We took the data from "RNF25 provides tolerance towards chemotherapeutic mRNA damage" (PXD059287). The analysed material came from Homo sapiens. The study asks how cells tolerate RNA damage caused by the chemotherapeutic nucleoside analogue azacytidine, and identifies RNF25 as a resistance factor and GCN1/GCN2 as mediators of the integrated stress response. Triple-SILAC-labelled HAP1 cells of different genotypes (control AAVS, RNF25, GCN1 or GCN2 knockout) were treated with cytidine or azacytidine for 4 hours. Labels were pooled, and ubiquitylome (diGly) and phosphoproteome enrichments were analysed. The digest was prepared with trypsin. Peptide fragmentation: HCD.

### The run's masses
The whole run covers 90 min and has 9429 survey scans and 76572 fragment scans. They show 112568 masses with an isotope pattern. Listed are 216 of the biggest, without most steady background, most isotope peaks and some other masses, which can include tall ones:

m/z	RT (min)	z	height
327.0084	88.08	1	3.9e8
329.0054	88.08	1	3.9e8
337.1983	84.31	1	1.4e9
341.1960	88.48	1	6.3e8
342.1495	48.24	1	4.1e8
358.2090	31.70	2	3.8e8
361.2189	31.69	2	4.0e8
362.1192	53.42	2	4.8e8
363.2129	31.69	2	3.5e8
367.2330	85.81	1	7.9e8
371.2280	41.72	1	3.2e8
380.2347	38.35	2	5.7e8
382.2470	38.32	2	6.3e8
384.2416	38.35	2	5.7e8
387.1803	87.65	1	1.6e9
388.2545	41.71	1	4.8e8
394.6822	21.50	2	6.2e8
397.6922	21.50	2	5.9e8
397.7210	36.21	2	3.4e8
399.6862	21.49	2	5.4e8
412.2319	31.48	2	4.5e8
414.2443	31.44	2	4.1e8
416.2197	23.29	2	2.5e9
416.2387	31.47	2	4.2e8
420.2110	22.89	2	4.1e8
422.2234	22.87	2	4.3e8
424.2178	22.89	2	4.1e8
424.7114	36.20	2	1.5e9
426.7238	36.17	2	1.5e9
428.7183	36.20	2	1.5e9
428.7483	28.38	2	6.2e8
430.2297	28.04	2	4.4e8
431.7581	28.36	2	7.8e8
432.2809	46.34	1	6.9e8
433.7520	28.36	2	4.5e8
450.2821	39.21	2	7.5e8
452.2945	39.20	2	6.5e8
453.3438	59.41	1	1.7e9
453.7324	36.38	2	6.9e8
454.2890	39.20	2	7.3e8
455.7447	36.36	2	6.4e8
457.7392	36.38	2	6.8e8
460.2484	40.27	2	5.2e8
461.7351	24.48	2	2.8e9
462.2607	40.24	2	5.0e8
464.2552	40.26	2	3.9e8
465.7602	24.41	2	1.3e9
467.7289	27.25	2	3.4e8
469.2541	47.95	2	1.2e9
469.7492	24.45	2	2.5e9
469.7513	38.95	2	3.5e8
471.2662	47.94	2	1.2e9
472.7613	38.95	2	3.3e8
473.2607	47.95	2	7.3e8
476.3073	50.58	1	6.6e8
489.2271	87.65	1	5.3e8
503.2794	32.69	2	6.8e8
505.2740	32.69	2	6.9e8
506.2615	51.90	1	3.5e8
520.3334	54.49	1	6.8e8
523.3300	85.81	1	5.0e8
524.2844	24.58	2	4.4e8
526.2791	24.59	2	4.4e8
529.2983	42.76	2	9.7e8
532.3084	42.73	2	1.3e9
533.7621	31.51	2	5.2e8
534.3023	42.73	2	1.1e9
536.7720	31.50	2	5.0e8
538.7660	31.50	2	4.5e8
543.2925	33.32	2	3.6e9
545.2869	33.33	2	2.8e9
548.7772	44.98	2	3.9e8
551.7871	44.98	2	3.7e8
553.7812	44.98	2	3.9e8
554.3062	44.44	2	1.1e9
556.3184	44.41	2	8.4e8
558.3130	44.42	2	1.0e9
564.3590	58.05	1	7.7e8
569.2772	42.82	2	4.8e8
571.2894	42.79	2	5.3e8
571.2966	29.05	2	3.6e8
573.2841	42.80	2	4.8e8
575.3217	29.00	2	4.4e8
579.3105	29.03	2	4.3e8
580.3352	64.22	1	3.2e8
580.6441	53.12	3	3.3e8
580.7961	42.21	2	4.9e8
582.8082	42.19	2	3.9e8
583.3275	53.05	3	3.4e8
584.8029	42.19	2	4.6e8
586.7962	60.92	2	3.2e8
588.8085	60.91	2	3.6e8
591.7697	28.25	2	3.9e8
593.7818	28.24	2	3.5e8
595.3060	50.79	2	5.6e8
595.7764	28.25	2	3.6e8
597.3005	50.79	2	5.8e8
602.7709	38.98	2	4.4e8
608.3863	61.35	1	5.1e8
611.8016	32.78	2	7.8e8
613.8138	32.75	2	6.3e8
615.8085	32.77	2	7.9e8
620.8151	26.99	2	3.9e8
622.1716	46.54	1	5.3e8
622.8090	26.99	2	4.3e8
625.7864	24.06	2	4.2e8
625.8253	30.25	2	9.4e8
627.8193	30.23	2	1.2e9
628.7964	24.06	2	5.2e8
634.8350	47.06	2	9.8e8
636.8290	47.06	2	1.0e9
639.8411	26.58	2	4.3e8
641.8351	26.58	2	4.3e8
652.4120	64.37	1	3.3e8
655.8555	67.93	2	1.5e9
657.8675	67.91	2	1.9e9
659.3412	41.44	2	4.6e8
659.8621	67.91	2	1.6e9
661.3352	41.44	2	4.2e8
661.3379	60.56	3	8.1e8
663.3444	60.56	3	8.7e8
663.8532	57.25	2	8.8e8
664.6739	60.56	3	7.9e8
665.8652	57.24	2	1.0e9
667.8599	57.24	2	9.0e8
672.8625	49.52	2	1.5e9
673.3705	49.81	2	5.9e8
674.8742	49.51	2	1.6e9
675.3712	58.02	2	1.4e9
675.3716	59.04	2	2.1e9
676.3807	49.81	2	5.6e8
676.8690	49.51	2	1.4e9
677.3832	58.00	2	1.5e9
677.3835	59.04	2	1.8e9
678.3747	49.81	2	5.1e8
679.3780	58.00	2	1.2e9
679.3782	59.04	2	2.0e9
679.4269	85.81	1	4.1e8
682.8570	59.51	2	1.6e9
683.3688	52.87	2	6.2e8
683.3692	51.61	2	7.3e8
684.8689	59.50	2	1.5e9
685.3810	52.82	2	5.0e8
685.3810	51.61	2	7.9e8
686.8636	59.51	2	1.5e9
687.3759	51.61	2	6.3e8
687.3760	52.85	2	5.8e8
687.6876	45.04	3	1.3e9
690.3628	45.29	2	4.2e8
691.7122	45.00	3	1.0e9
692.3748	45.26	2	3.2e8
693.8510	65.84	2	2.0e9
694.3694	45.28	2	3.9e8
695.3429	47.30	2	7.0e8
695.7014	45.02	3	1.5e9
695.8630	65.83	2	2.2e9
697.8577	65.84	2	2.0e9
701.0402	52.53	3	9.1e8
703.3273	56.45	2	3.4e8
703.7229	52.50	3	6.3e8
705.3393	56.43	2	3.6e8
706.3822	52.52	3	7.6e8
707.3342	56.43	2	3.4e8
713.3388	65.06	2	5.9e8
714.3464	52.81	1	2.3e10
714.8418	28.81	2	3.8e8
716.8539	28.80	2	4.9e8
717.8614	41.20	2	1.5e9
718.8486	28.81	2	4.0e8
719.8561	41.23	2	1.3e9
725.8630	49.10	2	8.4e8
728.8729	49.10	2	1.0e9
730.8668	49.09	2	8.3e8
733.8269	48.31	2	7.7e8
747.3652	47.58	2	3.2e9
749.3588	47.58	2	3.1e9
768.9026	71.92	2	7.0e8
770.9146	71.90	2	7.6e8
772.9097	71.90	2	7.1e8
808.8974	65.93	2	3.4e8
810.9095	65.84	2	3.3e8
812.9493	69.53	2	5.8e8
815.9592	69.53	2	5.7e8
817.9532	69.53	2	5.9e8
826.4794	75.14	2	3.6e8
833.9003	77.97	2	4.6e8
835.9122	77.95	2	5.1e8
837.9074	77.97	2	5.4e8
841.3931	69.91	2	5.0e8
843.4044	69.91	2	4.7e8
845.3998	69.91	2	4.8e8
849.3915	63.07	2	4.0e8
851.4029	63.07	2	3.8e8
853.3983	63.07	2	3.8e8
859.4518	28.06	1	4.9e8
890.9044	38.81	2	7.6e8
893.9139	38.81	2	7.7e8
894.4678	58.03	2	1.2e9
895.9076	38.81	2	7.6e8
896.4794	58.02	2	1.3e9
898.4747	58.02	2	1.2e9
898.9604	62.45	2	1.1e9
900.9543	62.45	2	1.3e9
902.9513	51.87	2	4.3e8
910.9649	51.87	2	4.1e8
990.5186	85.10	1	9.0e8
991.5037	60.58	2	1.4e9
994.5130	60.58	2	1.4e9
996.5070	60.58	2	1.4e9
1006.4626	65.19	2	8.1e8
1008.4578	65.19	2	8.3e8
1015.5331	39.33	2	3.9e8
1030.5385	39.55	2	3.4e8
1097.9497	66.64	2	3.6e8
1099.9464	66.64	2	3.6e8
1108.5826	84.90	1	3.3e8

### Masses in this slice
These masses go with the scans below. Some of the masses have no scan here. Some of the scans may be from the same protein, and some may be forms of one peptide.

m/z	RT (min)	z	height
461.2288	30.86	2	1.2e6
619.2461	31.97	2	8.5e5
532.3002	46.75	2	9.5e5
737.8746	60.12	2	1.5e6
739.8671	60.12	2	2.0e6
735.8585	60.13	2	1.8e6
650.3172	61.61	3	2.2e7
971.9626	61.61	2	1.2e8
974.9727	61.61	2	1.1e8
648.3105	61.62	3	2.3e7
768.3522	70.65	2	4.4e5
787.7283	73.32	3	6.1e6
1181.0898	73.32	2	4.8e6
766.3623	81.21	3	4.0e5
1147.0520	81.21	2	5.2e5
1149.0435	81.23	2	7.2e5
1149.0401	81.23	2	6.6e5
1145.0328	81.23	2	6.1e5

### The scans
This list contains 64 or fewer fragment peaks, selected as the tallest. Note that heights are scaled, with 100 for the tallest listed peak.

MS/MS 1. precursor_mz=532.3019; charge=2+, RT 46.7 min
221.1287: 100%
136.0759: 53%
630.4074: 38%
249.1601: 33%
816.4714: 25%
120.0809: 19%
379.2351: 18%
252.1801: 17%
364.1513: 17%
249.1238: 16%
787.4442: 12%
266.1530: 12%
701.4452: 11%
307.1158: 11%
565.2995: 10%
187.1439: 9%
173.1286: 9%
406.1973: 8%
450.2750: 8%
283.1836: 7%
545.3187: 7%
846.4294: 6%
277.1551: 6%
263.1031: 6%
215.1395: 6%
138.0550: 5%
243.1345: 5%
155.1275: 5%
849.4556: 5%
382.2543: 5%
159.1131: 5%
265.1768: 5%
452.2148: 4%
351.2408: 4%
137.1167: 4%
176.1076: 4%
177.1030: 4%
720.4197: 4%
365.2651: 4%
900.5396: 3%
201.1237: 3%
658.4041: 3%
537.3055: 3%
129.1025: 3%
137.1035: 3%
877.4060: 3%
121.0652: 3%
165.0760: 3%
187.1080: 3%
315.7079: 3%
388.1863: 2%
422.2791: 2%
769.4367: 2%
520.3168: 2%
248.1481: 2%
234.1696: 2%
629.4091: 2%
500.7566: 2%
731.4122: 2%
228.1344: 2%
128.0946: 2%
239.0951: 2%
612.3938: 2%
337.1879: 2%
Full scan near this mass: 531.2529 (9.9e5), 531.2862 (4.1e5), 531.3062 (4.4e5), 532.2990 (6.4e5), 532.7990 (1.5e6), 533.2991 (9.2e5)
Assignments:
  136.0759 imm(Y)
  249.1601 a2
  787.4442 y6
  406.1973 b3
  283.1836 y2
  545.3187 y4
  277.1551 b2
  155.1275 y1
  382.2543 y3
  265.1768 y2-H2O
  137.1167 y1-H2O
  900.5396 y7
  658.4041 y5
  388.1863 b3-H2O
  769.4367 y6-H2O
Rank 1: YIEIYVQK(+8.01)
Confidence: near certain, 98%
From: Clathrin heavy chain 1 (CLTC, Q00610) (or a close relative)

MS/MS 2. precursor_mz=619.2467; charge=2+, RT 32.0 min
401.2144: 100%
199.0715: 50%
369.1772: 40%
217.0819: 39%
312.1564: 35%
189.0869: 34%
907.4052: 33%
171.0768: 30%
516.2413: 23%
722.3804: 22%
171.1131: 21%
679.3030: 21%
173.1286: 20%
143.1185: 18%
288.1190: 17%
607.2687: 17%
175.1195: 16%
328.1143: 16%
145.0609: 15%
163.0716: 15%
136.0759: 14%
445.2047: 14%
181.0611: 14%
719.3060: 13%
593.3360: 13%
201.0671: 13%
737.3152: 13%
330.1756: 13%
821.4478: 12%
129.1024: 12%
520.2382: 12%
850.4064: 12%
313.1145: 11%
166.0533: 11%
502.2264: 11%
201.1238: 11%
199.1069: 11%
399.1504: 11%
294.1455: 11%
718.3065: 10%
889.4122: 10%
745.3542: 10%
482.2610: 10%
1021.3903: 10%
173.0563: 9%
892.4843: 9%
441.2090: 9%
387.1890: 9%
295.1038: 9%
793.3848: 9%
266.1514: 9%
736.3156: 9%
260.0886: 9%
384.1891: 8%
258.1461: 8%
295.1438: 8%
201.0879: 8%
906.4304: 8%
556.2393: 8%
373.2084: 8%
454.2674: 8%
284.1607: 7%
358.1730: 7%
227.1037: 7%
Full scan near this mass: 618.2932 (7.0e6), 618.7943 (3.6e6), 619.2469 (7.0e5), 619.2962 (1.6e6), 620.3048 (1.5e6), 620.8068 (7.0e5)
Assignments:
  401.2144 y3
  199.0715 b2-H2O
  217.0819 b2
  189.0869 a2
  516.2413 y4
  679.3030 y5
  175.1195 y1
  136.0759 imm(Y)
  313.1145 b3-H2O
  384.1891 y3-NH3
Rank 1: ESNC[+125.0477]YDPER
Confidence: very likely, 90%
From: Clathrin heavy chain 1 (CLTC, Q00610)

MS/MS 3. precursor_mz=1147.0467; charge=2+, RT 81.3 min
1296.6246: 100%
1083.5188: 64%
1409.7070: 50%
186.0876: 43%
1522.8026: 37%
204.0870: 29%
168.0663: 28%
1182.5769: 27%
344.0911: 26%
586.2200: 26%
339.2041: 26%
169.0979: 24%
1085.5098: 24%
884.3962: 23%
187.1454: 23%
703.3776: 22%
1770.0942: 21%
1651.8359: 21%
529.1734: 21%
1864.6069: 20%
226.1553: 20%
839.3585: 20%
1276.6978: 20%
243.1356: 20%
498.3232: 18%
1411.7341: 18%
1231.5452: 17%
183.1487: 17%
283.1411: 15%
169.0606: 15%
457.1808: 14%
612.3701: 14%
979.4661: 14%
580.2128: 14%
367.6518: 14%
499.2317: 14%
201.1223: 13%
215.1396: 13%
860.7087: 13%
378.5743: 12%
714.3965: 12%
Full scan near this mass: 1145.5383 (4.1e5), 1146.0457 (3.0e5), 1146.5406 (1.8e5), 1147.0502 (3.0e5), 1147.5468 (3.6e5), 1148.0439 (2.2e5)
Assignments:
  1296.6246 y10
  1083.5188 y8
  1409.7070 y11
  186.0876 b2
  1522.8026 y12
  1182.5769 y9
  344.0911 internal-C[+125.0477]D
  586.2200 internal-C[+125.0477]DLE
  884.3962 b7
  1651.8359 y13
  529.1734 b4
  243.1356 internal-LE
  498.3232 y4
  169.0606 b2-NH3
  457.1808 internal-C[+125.0477]DL
  612.3701 y5
  979.4661 b8-H2O
  201.1223 internal-SL
  215.1396 internal-LE-CO
Rank 1: GQC[+125.0477]DLELINVC[+125.0477]NENSLFK[+4.0251]
Confidence: very likely, 90%
From: Clathrin heavy chain 1 (CLTC, Q00610)

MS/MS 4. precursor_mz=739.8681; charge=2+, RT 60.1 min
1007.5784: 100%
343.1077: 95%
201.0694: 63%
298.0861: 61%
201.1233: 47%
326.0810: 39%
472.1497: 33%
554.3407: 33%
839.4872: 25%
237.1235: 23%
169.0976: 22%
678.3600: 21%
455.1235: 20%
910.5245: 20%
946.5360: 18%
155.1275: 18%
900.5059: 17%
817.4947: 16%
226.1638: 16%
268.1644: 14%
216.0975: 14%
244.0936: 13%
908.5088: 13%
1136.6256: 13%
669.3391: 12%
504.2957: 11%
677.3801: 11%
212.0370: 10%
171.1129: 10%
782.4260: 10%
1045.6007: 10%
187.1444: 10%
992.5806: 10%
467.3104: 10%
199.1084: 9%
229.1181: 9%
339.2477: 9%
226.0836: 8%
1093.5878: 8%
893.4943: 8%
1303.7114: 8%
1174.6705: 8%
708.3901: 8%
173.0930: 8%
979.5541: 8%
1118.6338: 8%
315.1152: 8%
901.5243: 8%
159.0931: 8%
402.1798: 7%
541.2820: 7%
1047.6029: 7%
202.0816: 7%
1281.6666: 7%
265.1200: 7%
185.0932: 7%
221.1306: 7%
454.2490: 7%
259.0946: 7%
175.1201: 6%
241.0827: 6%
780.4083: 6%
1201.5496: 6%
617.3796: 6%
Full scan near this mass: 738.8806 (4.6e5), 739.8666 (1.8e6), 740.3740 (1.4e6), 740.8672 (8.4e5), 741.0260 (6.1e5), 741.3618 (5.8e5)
Assignments:
  1007.5784 y9
  343.1077 b2
  201.0694 a1
  326.0810 b2-NH3
  472.1497 b3
  554.3407 y5
  839.4872 y7
  169.0976 internal-PA
  455.1235 b3-NH3
  910.5245 y8
  155.1275 y1
  226.1638 y2
  268.1644 internal-PAV
  216.0975 internal-SQ
  244.0936 internal-NE
  1136.6256 y10
  669.3391 internal-PAVWSQ
  504.2957 y9++
  171.1129 internal-AV
  467.3104 y4
  339.2477 y3
  226.0836 internal-NE-H2O
  893.4943 y8-NH3
  315.1152 a2
  159.0931 imm(W)
  402.1798 internal-WSQ
  541.2820 internal-PAVWS
  454.2490 internal-PAVW
Rank 1: C[+125.0477]NEPAVWSQLAK[+8.0142]
Confidence: very likely, 90%
From: Clathrin heavy chain 1 (CLTC, Q00610)

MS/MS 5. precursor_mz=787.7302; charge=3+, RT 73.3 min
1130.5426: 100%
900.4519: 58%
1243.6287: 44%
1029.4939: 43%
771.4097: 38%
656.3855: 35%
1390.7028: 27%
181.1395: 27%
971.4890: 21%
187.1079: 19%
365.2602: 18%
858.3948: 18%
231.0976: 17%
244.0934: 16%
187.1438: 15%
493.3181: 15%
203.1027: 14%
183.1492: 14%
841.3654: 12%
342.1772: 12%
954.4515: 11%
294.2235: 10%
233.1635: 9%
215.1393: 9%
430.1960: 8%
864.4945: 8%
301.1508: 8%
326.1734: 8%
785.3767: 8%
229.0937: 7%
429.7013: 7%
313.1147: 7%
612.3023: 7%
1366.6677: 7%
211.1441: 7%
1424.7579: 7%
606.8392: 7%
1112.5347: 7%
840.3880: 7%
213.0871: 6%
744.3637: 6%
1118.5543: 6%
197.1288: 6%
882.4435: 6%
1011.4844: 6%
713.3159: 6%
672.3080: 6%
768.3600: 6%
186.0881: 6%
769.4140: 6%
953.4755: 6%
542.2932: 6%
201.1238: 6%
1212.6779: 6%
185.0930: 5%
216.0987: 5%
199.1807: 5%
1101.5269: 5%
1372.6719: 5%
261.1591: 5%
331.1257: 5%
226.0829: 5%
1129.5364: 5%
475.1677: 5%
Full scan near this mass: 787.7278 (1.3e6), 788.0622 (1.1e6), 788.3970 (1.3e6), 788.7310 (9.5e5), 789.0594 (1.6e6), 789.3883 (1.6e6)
Assignments:
  1130.5426 y9
  900.4519 y7
  1243.6287 y10
  1029.4939 y8
  771.4097 y6
  656.3855 y5
  1390.7028 y11
  181.1395 y1
  971.4890 b9
  187.1079 b2
  365.2602 y3
  858.3948 b8
  231.0976 internal-TE
  244.0934 internal-NE
  187.1438 internal-IT-CO
  493.3181 y4
  203.1027 internal-TE-CO
  841.3654 b8-NH3
  342.1772 internal-LNN
  954.4515 b9-NH3
  294.2235 y2
  233.1635 internal-LF-CO
  215.1393 internal-IT
  430.1960 b4
  301.1508 b3
  229.0937 internal-NN
  313.1147 internal-NES-H2O
  612.3023 b6-H2O
  1112.5347 y9-H2O
  840.3880 b8-H2O
  213.0871 internal-TE-H2O
  1118.5543 b10
  197.1288 internal-IT-H2O
  882.4435 y7-H2O
  1011.4844 y8-H2O
  953.4755 b9-H2O
  201.1238 internal-SL
  216.0987 internal-NE-CO
  1101.5269 b10-NH3
  261.1591 internal-LF
  331.1257 internal-NES
  226.0829 internal-NE-H2O
  475.1677 internal-TEED
Rank 1: SVNESLNNLFITEEDYQALR(+6.02)
Confidence: near certain, 99%
From: Clathrin heavy chain 1 (CLTC, Q00610)

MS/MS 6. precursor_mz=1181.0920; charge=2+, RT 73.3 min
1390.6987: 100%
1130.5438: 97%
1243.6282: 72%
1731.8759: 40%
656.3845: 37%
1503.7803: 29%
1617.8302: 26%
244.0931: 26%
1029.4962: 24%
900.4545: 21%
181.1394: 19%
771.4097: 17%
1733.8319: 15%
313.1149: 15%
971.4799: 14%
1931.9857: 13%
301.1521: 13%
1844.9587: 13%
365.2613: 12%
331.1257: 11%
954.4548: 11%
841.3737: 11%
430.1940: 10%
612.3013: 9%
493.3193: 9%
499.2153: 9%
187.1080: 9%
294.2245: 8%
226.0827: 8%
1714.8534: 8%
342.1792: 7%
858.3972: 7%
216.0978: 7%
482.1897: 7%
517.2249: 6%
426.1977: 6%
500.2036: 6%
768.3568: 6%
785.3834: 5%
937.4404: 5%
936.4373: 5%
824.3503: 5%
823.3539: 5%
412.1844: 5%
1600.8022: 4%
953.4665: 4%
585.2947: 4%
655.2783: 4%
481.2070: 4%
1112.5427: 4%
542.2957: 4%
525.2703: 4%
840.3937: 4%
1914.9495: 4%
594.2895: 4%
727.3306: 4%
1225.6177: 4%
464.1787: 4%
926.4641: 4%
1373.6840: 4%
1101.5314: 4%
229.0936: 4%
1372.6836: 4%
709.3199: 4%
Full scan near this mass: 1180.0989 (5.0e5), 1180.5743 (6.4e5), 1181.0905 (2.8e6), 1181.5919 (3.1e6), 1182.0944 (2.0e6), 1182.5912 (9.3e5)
The same neutral mass as scan 5, in a different charge state and at about the same time. Shared peaks include scan 5's y4, y5, y6, y7, y8, y9, y10 and y11.
Assignments:
  1390.6987 y11
  1130.5438 y9
  1243.6282 y10
  1731.8759 y14
  656.3845 y5
  1503.7803 y12
  1617.8302 y13
  244.0931 internal-NE
  1029.4962 y8
  900.4545 y7
  181.1394 y1
  771.4097 y6
  313.1149 internal-NES-H2O
  971.4799 b9
  1931.9857 y16
  301.1521 b3
  1844.9587 y15
  365.2613 y3
  331.1257 internal-NES
  954.4548 b9-NH3
  841.3737 b8-NH3
  430.1940 b4
  612.3013 b6-H2O
  493.3193 y4
  499.2153 b5-H2O
  187.1080 b2
  294.2245 y2
  226.0827 internal-NE-H2O
  1714.8534 y14-NH3
  342.1792 internal-LNN
  858.3972 b8
  216.0978 internal-NE-CO
  517.2249 b5
  500.2036 b5-NH3
  412.1844 b4-H2O
  1600.8022 y13-NH3
  953.4665 b9-H2O
  1112.5427 y9-H2O
  840.3937 b8-H2O
  1914.9495 y16-NH3
  727.3306 b7-NH3
  1225.6177 y10-H2O
  1373.6840 y11-H2O M+1
  1101.5314 b10-NH3
  229.0936 internal-NN
  1372.6836 y11-H2O
Rank 1: SVNESLNNLFITEEDYQALR(+6.02)
Confidence: near certain, 99%
From: Clathrin heavy chain 1 (CLTC, Q00610)

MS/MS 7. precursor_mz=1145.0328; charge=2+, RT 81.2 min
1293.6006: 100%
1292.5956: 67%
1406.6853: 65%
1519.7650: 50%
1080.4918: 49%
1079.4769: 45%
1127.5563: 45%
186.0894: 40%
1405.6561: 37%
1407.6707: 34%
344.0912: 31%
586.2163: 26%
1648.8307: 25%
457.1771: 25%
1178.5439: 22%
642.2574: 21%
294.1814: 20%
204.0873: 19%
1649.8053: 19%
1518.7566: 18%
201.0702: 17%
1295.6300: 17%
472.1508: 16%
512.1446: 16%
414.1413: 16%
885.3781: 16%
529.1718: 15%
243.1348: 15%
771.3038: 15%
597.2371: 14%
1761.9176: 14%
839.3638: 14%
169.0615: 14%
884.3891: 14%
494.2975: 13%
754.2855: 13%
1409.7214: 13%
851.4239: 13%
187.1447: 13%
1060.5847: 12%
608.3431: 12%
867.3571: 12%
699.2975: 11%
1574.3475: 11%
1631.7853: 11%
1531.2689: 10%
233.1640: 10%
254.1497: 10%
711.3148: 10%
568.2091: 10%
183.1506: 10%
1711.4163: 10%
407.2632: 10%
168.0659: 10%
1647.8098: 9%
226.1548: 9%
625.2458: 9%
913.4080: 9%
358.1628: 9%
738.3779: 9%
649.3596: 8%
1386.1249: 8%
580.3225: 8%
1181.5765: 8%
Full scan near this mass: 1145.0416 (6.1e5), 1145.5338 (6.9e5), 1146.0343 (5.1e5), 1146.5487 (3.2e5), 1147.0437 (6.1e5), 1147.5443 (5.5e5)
Relative to scan 3, the neutral mass is about 4.03 Da lighter. Shared peaks include scan 3's b2, b4 and b7. Shifted by that mass: scan 3's y4 to 494.2975, y5 to 608.3431, y8 to 1079.4769, y9 to 1178.5439, y10 to 1292.5956.
Assignments:
  1293.6006 y10 M+1
  1292.5956 y10
  1079.4769 y8
  186.0894 b2
  1405.6561 y11
  586.2163 internal-C[+125.0477]DLE
  457.1771 internal-C[+125.0477]DL
  1178.5439 y9
  642.2574 b5
  294.1814 y2
  1518.7566 y12
  472.1508 internal-QC[+125.0477]D
  512.1446 b4-NH3
  414.1413 b3
  529.1718 b4
  771.3038 b6
  169.0615 b2-NH3
  884.3891 b7
  494.2975 y4
  754.2855 b6-NH3
  851.4239 y7
  608.3431 y5
  867.3571 b7-NH3
  407.2632 y3
  1647.8098 y13
  358.1628 internal-DLE
Rank 1: GQC[+125.0477]DLELINVC[+125.0477]NENSLFK
Confidence: very likely, 90%
From: Clathrin heavy chain 1 (CLTC, Q00610)

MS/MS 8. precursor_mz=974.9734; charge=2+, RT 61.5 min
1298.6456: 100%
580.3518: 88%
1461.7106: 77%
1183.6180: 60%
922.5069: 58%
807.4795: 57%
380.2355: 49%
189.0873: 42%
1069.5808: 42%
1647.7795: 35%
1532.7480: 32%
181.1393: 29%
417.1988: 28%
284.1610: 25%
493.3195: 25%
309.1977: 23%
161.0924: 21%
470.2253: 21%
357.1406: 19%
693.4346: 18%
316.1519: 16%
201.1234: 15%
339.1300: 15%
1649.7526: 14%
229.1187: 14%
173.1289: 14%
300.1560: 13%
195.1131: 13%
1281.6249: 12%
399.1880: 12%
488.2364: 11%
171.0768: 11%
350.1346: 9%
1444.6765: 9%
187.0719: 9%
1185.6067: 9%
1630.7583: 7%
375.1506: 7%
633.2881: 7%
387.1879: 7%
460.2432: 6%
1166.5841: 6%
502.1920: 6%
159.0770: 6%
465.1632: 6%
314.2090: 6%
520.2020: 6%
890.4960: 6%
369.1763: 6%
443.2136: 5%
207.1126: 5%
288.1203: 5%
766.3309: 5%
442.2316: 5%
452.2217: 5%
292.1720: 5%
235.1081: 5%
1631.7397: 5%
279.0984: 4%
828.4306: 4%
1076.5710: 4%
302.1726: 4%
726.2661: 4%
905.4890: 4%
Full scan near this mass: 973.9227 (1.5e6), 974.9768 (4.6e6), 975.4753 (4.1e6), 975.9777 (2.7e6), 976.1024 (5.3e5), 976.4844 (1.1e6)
Assignments:
  1298.6456 y11
  580.3518 y5
  1461.7106 y12
  1183.6180 y10
  922.5069 y8
  807.4795 y7
  380.2355 y3
  189.0873 b2
  1069.5808 y9
  1647.7795 y14
  1532.7480 y13
  181.1393 y1
  417.1988 b4
  284.1610 b3-H2O
  493.3195 y4
  309.1977 y2
  161.0924 a2
  470.2253 b5-H2O
  693.4346 y6
  316.1519 internal-SID
  201.1234 internal-SI
  229.1187 internal-ID
  173.1289 internal-SI-CO
  300.1560 internal-IDA
  1281.6249 y11-NH3
  399.1880 b4-H2O
  488.2364 b5
  171.0768 b2-H2O
  350.1346 internal-DAY
  1444.6765 y12-NH3
  187.0719 internal-DA
  1630.7583 y14-NH3
  633.2881 b6-H2O
  387.1879 internal-SIDA
  460.2432 a5
  1166.5841 y10-NH3
  159.0770 internal-DA-CO
  465.1632 internal-DAYD
  314.2090 internal-ISL
  207.1126 internal-AY-CO
  766.3309 b7
  292.1720 y2-NH3
  235.1081 internal-AY
  279.0984 internal-YD
  302.1726 b3
Rank 1: TSIDAYDNFDNISLAQR(+6.02)
Confidence: near certain, 99%
From: Clathrin heavy chain 1 (CLTC, Q00610)

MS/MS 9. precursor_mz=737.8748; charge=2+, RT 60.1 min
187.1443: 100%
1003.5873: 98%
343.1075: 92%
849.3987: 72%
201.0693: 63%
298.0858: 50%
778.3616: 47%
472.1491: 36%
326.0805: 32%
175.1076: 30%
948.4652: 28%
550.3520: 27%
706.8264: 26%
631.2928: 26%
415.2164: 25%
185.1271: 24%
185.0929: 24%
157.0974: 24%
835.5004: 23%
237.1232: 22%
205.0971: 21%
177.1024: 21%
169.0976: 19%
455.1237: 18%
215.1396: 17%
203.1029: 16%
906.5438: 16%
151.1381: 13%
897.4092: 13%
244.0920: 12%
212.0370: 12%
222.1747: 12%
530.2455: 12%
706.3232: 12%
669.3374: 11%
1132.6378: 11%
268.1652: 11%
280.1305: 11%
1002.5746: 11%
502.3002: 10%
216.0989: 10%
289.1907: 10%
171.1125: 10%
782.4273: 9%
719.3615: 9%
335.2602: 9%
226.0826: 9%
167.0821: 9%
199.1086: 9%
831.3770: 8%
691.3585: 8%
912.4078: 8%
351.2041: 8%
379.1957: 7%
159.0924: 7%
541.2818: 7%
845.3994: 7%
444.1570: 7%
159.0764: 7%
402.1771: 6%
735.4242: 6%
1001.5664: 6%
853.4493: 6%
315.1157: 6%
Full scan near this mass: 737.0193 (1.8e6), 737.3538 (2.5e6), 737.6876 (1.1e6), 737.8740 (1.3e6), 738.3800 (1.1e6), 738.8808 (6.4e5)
Relative to scan 4, this peptide measures about 3.99 Da lighter. The peaks in common include that scan's b2 and b3. Shifted by that mass: scan 4's y1 to 151.1381, y2 to 222.1747, y3 to 335.2602, y5 to 550.3520, y7 to 835.5004.
Assignments:
  1003.5873 y9
  343.1075 b2
  201.0693 a1
  472.1491 b3
  326.0805 b2-NH3
  550.3520 y5
  835.5004 y7
  455.1237 b3-NH3
  906.5438 y8
  151.1381 y1
  222.1747 y2
  669.3374 internal-PAVWSQ
  1132.6378 y10
  268.1652 internal-PAV
  502.3002 y9++
  335.2602 y3
  159.0924 imm(W)
  541.2818 internal-PAVWS
  444.1570 a3
  402.1771 internal-WSQ
  315.1157 a2
Rank 1: C[+125.0477]NEPAVWSQLAK[+4.0251]
Confidence: very likely, 85%
From: Clathrin heavy chain 1 (CLTC, Q00610)

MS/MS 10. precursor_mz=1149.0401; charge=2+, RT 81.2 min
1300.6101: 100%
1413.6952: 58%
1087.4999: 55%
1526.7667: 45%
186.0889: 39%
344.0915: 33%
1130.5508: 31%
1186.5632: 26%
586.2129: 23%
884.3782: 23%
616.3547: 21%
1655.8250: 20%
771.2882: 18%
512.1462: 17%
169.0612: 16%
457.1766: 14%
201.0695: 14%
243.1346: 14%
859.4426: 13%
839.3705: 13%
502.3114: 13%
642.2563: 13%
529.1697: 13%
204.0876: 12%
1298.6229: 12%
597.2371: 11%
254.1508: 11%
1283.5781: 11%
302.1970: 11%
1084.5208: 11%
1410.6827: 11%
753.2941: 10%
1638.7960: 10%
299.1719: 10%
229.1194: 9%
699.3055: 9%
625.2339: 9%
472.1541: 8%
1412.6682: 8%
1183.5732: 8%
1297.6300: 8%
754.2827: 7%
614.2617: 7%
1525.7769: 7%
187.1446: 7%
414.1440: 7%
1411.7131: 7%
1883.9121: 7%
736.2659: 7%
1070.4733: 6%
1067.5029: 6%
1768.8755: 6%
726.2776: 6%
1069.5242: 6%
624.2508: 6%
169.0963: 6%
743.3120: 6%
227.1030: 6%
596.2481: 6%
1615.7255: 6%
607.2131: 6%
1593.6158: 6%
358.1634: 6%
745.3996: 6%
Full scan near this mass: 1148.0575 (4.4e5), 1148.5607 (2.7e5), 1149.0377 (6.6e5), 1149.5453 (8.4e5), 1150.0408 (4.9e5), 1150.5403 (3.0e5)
Compared with scan 7, the neutral mass is about 8.01 Da heavier. The peaks in common include that scan's b2, b3, b4, b5, b6 and b7. Shifted by that mass: that scan's y2 to 302.1970, y4 to 502.3114, y5 to 616.3547, y7 to 859.4426, y8 to 1087.4999.
Assignments:
  1300.6101 y10
  1413.6952 y11
  1087.4999 y8
  1526.7667 y12
  186.0889 b2
  344.0915 internal-C[+125.0477]D
  1186.5632 y9
  884.3782 b7
  616.3547 y5
  1655.8250 y13
  771.2882 b6
  512.1462 b4-NH3
  169.0612 b2-NH3
  457.1766 internal-C[+125.0477]DL
  243.1346 internal-LE
  859.4426 y7
  502.3114 y4
  642.2563 b5
  529.1697 b4
  1283.5781 y10-NH3
  302.1970 y2
  753.2941 b6-H2O
  1638.7960 y13-NH3
  229.1194 internal-DL
  625.2339 b5-NH3
  754.2827 b6-NH3
  614.2617 a5
  414.1440 b3
  1883.9121 y15
  1070.4733 y8-NH3
  1768.8755 y14
  624.2508 b5-H2O
  358.1634 internal-DLE
  745.3996 y6
Rank 1: GQC[+125.0477]DLELINVC[+125.0477]NENSLFK[+8.0142]
Confidence: very likely, 90%
From: Clathrin heavy chain 1 (CLTC, Q00610)

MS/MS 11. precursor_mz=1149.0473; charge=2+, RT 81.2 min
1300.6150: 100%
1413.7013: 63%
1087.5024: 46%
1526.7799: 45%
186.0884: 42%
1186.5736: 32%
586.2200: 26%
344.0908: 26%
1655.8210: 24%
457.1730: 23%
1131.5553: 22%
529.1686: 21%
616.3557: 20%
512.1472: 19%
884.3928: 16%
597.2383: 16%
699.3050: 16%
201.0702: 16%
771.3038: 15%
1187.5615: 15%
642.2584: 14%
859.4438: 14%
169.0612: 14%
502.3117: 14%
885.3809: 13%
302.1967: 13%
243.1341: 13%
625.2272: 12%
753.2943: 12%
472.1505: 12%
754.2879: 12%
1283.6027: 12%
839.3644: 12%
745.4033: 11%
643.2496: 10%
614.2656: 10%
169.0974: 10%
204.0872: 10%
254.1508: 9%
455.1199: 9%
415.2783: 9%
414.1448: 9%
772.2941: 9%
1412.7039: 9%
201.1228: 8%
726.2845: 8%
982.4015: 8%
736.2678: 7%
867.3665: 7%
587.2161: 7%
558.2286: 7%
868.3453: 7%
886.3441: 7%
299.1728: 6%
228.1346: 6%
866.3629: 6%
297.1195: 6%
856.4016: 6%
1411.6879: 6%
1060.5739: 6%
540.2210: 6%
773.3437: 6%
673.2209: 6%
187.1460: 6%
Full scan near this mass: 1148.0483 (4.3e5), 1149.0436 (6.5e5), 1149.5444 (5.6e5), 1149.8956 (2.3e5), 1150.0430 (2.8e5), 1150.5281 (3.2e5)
Same precursor as scan 10 and at about the same time. Recurring here: scan 10's y6, y7, y8, y9, y10, y11, y12 and y13.
Assignments:
  1300.6150 y10
  1413.7013 y11
  1087.5024 y8
  1526.7799 y12
  186.0884 b2
  1186.5736 y9
  586.2200 internal-C[+125.0477]DLE
  344.0908 internal-C[+125.0477]D
  1655.8210 y13
  529.1686 b4
  616.3557 y5
  512.1472 b4-NH3
  884.3928 b7
  771.3038 b6
  642.2584 b5
  859.4438 y7
  169.0612 b2-NH3
  502.3117 y4
  302.1967 y2
  243.1341 internal-LE
  625.2272 b5-NH3
  753.2943 b6-H2O
  472.1505 internal-QC[+125.0477]D
  1283.6027 y10-NH3
  745.4033 y6
  614.2656 a5
  415.2783 y3
  414.1448 b3
  201.1228 internal-SL
  867.3665 b7-NH3
  228.1346 internal-IN
  866.3629 b7-H2O
Rank 1: GQC[+125.0477]DLELINVC[+125.0477]NENSLFK[+8.0142]
Confidence: very likely, 90%
From: Clathrin heavy chain 1 (CLTC, Q00610)

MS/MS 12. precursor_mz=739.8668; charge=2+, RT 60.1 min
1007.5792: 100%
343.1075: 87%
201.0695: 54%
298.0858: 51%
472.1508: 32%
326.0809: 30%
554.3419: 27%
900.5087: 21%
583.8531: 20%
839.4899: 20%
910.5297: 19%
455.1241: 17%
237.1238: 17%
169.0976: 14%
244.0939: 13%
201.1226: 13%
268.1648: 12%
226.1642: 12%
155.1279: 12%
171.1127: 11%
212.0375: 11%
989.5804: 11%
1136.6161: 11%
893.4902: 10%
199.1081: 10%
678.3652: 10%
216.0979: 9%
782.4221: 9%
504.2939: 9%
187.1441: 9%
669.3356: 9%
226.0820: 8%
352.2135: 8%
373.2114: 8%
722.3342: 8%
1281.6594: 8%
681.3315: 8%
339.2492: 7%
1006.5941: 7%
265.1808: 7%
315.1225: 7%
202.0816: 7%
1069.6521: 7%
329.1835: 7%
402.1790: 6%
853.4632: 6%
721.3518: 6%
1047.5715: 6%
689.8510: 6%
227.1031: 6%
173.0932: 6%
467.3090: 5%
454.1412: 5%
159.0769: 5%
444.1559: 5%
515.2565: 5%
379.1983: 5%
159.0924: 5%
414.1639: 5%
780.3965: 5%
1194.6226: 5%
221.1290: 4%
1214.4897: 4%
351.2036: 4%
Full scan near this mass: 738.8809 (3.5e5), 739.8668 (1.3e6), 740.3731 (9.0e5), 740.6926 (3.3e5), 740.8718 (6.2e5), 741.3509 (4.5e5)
Same precursor as scan 4 and at about the same time. Shared peaks include that scan's y3, y4, y5, y7, y8, y9, y9++ and y10.
Assignments:
  1007.5792 y9
  343.1075 b2
  201.0695 a1
  472.1508 b3
  326.0809 b2-NH3
  554.3419 y5
  839.4899 y7
  910.5297 y8
  455.1241 b3-NH3
  169.0976 internal-PA
  244.0939 internal-NE
  268.1648 internal-PAV
  226.1642 y2
  155.1279 y1
  171.1127 internal-AV
  989.5804 y9-H2O
  1136.6161 y10
  893.4902 y8-NH3
  199.1081 internal-EP-CO
  216.0979 internal-SQ
  504.2939 y9++
  669.3356 internal-PAVWSQ
  226.0820 internal-NE-H2O
  339.2492 y3
  329.1835 internal-SQL
  402.1790 internal-WSQ
  227.1031 internal-EP
  467.3090 y4
  454.1412 b3-H2O
  444.1559 a3
  159.0924 imm(W)
Rank 1: C[+125.0477]NEPAVWSQLAK[+8.0142]
Confidence: very likely, 90%
From: Clathrin heavy chain 1 (CLTC, Q00610)

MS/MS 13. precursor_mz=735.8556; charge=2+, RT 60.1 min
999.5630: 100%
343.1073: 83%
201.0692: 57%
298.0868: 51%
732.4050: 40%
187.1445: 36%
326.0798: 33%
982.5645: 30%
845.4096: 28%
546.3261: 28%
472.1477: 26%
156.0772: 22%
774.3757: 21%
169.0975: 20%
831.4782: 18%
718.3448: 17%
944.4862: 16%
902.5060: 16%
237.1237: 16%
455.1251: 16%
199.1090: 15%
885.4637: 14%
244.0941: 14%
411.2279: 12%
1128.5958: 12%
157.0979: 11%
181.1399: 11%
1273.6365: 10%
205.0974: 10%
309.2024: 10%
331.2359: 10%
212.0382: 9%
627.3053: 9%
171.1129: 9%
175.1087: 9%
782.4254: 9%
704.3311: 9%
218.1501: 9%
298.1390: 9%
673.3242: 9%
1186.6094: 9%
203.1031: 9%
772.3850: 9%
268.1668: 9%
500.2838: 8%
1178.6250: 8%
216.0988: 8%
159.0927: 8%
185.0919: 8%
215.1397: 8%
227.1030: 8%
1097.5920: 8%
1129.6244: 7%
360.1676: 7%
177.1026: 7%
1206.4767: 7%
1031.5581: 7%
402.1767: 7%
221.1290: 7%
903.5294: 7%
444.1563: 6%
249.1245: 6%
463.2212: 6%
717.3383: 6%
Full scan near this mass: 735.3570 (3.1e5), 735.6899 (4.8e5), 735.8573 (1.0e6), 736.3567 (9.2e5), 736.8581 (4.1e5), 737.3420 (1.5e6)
Relative to scan 9, the neutral mass is about 4.04 Da lighter. The peaks in common include scan 9's b2 and b3. Shifted by that mass, divided by the ion's charge: scan 9's y5 to 546.3261, y7 to 831.4782, y8 to 902.5060, y9 to 999.5630, y9++ to 500.2838.
Assignments:
  999.5630 y9
  343.1073 b2
  201.0692 a1
  732.4050 y6
  326.0798 b2-NH3
  546.3261 y5
  472.1477 b3
  169.0975 internal-PA
  831.4782 y7
  902.5060 y8
  455.1251 b3-NH3
  199.1090 internal-EP-CO
  244.0941 internal-NE
  1128.5958 y10
  331.2359 y3
  171.1129 internal-AV
  218.1501 y2
  298.1390 internal-EPA
  268.1668 internal-PAV
  500.2838 y9++
  216.0988 internal-SQ
  159.0927 imm(W)
  227.1030 internal-EP
  402.1767 internal-WSQ
  444.1563 a3
Rank 1: C[+125.0477]NEPAVWSQLAK
Confidence: very likely, 90%
From: Clathrin heavy chain 1 (CLTC, Q00610)

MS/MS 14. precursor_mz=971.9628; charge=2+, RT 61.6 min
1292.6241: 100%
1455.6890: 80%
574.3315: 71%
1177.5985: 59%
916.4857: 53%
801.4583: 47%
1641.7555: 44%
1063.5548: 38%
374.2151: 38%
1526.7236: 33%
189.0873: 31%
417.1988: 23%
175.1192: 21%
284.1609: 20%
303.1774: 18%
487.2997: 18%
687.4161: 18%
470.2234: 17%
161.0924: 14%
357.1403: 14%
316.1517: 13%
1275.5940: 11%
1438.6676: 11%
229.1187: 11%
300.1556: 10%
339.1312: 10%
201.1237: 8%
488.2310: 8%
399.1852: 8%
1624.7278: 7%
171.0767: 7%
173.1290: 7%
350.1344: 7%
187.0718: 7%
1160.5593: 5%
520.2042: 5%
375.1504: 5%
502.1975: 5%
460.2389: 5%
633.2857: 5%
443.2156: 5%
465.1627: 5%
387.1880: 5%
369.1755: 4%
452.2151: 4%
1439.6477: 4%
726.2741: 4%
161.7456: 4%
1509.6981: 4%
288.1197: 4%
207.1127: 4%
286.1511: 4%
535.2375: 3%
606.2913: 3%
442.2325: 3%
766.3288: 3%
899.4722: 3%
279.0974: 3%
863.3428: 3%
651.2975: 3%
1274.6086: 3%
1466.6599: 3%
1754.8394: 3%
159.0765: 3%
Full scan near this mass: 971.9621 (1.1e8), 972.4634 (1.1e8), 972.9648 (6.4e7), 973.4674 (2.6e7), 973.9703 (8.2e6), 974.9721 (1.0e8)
Relative to scan 8, the neutral mass is about 6.02 Da lighter. The peaks in common include that scan's b2, b4, b5 and b7. Moved by the same mass: scan 8's y1 to 175.1192, y2 to 303.1774, y3 to 374.2151, y4 to 487.2997, y5 to 574.3315.
Assignments:
  1292.6241 y11
  1455.6890 y12
  574.3315 y5
  1177.5985 y10
  916.4857 y8
  801.4583 y7
  1641.7555 y14
  1063.5548 y9
  374.2151 y3
  1526.7236 y13
  189.0873 b2
  417.1988 b4
  175.1192 y1
  284.1609 b3-H2O
  303.1774 y2
  487.2997 y4
  687.4161 y6
  470.2234 b5-H2O
  161.0924 a2
  316.1517 internal-SID
  1275.5940 y11-NH3
  1438.6676 y12-NH3
  229.1187 internal-ID
  300.1556 internal-IDA
  201.1237 internal-SI
  488.2310 b5
  399.1852 b4-H2O
  1624.7278 y14-NH3
  171.0767 b2-H2O
  173.1290 internal-SI-CO
  350.1344 internal-DAY
  187.0718 internal-DA
  460.2389 a5
  633.2857 b6-H2O
  465.1627 internal-DAYD
  387.1880 internal-SIDA
  1509.6981 y13-NH3
  286.1511 y2-NH3
  766.3288 b7
  279.0974 internal-YD
  863.3428 b8-NH3
  651.2975 b6
  1274.6086 y11-H2O
  1754.8394 y15
  159.0765 internal-DA-CO
Rank 1: TSIDAYDNFDNISLAQR
Confidence: near certain, 99%
From: Clathrin heavy chain 1 (CLTC, Q00610)

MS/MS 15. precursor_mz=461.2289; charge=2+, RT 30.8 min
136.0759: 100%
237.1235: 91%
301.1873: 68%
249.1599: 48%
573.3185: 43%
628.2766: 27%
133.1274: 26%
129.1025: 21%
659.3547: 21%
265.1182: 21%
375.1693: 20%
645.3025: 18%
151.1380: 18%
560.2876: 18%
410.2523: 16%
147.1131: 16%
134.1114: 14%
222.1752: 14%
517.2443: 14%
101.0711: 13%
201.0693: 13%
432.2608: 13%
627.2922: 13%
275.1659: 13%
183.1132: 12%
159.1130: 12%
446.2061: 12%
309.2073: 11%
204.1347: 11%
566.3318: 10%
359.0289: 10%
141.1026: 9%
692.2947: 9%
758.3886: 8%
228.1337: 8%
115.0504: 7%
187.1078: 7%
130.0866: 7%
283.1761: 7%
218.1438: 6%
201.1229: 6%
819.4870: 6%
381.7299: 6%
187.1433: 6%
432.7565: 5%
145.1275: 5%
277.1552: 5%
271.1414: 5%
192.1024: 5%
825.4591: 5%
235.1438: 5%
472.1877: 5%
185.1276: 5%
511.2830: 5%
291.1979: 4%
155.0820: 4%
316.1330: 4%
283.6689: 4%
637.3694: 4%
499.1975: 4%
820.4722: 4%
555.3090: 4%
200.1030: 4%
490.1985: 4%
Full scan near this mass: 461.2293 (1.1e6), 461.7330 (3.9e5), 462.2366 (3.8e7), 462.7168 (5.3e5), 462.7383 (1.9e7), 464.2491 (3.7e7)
Assignments:
  136.0759 imm(Y)
  249.1599 a2
  628.2766 y5-NH3
  129.1025 y1-H2O
  375.1693 y2
  645.3025 y5
  147.1131 y1
  517.2443 y4
  101.0711 imm(Q)
  446.2061 y3
  758.3886 y6
  130.0866 y1-NH3
  277.1552 b2
  271.1414 internal-QAA
  499.1975 internal-QAAC[+125.0477]
Rank 1: YIQAAC[+125.0477]K
Confidence: very likely, 90%
From: Clathrin heavy chain 1 (CLTC, Q00610) (or a close relative)

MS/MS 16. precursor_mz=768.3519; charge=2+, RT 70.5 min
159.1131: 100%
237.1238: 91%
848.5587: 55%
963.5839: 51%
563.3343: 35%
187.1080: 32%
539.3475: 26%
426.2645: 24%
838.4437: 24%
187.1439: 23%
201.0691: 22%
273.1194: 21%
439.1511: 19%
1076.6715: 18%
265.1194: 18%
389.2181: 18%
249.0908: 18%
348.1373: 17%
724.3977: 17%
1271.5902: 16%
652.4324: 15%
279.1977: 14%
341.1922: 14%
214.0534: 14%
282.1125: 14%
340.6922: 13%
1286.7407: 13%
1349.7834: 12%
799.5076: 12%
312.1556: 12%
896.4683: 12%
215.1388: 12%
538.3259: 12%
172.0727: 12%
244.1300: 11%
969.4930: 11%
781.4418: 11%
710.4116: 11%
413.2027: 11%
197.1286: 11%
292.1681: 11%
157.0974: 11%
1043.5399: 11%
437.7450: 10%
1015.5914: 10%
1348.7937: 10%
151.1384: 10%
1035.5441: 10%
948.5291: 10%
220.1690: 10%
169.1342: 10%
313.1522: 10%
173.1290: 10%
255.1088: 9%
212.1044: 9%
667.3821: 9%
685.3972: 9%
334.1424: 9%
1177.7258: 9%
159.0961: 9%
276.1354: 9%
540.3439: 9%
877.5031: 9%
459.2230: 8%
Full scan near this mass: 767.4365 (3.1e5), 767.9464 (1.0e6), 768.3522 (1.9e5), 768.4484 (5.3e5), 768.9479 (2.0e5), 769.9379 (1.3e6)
Assignments:
  237.1238 a2
  563.3343 y5
  265.1194 b2
  1271.5902 y10
  896.4683 y8
  781.4418 y7
  710.4116 y6
  1043.5399 y9
  151.1384 y1
Rank 1: TYC[+125.0477]FDAFPSIDK[+4.0251]
Confidence: very likely, 85%
From: Alpha/beta hydrolase domain-containing protein 17C (ABHD17C, Q6PCB6)

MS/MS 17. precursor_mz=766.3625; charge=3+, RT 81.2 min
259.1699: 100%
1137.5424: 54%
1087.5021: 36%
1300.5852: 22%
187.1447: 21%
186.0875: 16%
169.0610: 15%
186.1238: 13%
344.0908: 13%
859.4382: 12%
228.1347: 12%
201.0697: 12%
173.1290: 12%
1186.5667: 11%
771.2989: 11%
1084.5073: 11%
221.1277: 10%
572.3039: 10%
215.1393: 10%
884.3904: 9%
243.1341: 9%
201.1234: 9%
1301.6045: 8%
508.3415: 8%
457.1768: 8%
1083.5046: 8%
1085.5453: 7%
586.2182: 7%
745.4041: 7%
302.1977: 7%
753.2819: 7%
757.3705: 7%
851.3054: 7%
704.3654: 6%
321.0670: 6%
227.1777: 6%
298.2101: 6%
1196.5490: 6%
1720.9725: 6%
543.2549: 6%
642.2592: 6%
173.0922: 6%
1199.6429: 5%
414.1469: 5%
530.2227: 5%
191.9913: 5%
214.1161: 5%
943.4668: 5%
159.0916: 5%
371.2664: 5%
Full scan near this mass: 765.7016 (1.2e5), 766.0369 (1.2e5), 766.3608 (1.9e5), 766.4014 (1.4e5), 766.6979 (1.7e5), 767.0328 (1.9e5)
The same neutral mass as scan 10, at another charge and at about the same time. The peaks in common include that scan's b6, b7, y2, y6, y7, y8, y9 and y10.
Assignments:
  1087.5021 y8
  1300.5852 y10
  186.0875 b2
  169.0610 b2-NH3
  859.4382 y7
  1186.5667 y9
  771.2989 b6
  884.3904 b7
  457.1768 internal-C[+125.0477]DL
  586.2182 internal-C[+125.0477]DLE
  745.4041 y6
  302.1977 y2
  753.2819 b6-H2O
  642.2592 b5
  414.1469 b3
Rank 1: GQC[+125.0477]DLELINVC[+125.0477]NENSLFK[+8.0142]
Confidence: very likely, 90%
From: Clathrin heavy chain 1 (CLTC, Q00610)

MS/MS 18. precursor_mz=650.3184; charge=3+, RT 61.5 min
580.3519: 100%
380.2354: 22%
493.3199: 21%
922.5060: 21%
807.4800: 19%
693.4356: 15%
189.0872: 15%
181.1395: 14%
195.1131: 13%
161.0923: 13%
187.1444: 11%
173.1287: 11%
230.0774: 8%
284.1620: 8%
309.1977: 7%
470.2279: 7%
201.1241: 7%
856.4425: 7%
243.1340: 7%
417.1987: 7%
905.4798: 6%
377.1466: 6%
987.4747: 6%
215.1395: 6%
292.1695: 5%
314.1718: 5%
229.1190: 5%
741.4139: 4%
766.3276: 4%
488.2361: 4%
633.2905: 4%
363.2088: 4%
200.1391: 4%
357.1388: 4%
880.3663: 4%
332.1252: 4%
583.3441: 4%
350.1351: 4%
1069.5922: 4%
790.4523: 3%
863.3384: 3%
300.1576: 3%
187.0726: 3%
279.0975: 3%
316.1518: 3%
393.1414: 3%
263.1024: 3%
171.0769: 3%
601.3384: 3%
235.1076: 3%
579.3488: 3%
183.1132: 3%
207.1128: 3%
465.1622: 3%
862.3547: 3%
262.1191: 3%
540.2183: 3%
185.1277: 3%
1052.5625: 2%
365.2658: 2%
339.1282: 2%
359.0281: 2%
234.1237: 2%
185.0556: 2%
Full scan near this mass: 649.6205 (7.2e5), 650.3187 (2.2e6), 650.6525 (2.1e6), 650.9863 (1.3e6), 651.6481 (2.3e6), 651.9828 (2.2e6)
The same neutral mass as scan 8, at another charge and at about the same time. Shared peaks include that scan's y1, y2, y3, y4, y5, y6, y7 and y8.
Assignments:
  580.3519 y5
  380.2354 y3
  493.3199 y4
  922.5060 y8
  807.4800 y7
  693.4356 y6
  189.0872 b2
  181.1395 y1
  161.0923 a2
  173.1287 internal-SI-CO
  230.0774 internal-DN
  284.1620 b3-H2O
  309.1977 y2
  470.2279 b5-H2O
  201.1241 internal-SI
  417.1987 b4
  905.4798 y8-NH3
  377.1466 internal-DNF
  292.1695 y2-NH3
  229.1190 internal-ID
  766.3276 b7
  488.2361 b5
  633.2905 b6-H2O
  363.2088 y3-NH3
  880.3663 b8
  350.1351 internal-DAY
  790.4523 y7-NH3
  863.3384 b8-NH3
  300.1576 internal-IDA
  187.0726 internal-DA
  279.0975 internal-YD
  316.1518 internal-SID
  393.1414 internal-YDN
  263.1024 internal-FD
  171.0769 b2-H2O
  235.1076 internal-AY
  183.1132 internal-SI-H2O
  207.1128 internal-AY-CO
  465.1622 internal-DAYD
  862.3547 b8-H2O
  262.1191 internal-NF
  185.1277 internal-LA
  234.1237 internal-NF-CO
Rank 1: TSIDAYDNFDNISLAQR(+6.02)
Confidence: near certain, 99%
From: Clathrin heavy chain 1 (CLTC, Q00610)

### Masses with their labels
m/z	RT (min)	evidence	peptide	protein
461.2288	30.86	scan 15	YIQAAC[+125.0477]K	CLTC (or a close relative)
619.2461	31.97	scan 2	ESNC[+125.0477]YDPER	CLTC
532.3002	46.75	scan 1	YIEIYVQK(+8.01)	CLTC (or a close relative)
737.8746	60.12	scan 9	C[+125.0477]NEPAVWSQLAK[+4.0251]	CLTC
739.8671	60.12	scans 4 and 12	C[+125.0477]NEPAVWSQLAK[+8.0142]	CLTC
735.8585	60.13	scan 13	C[+125.0477]NEPAVWSQLAK	CLTC
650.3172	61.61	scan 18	TSIDAYDNFDNISLAQR(+6.02)	CLTC
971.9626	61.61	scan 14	TSIDAYDNFDNISLAQR	CLTC
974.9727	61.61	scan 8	TSIDAYDNFDNISLAQR(+6.02)	CLTC
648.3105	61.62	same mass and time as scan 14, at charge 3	TSIDAYDNFDNISLAQR	CLTC
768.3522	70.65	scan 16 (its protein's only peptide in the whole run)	TYC[+125.0477]FDAFPSIDK[+4.0251]	ABHD17C (rests on one peptide)
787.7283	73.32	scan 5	SVNESLNNLFITEEDYQALR(+6.02)	CLTC
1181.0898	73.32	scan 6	SVNESLNNLFITEEDYQALR(+6.02)	CLTC
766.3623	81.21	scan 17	GQC[+125.0477]DLELINVC[+125.0477]NENSLFK[+8.0142]	CLTC
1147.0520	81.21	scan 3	GQC[+125.0477]DLELINVC[+125.0477]NENSLFK[+4.0251]	CLTC
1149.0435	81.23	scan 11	GQC[+125.0477]DLELINVC[+125.0477]NENSLFK[+8.0142]	CLTC
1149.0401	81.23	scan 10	GQC[+125.0477]DLELINVC[+125.0477]NENSLFK[+8.0142]	CLTC
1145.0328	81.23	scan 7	GQC[+125.0477]DLELINVC[+125.0477]NENSLFK	CLTC

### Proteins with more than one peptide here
- Scans 1, 2, 3, 4, 5, 6, 7, 8, 9, 10, 11, 12, 13, 14, 15, 17 and 18: 7 peptides of Clathrin heavy chain 1 (CLTC, Q00610). These scans cover residues 731-737, 750-758, 799-806, 924-941, 1102-1113 and 1462-1498 of its 1675 residues. 2 of the peptides could also come from a close relative.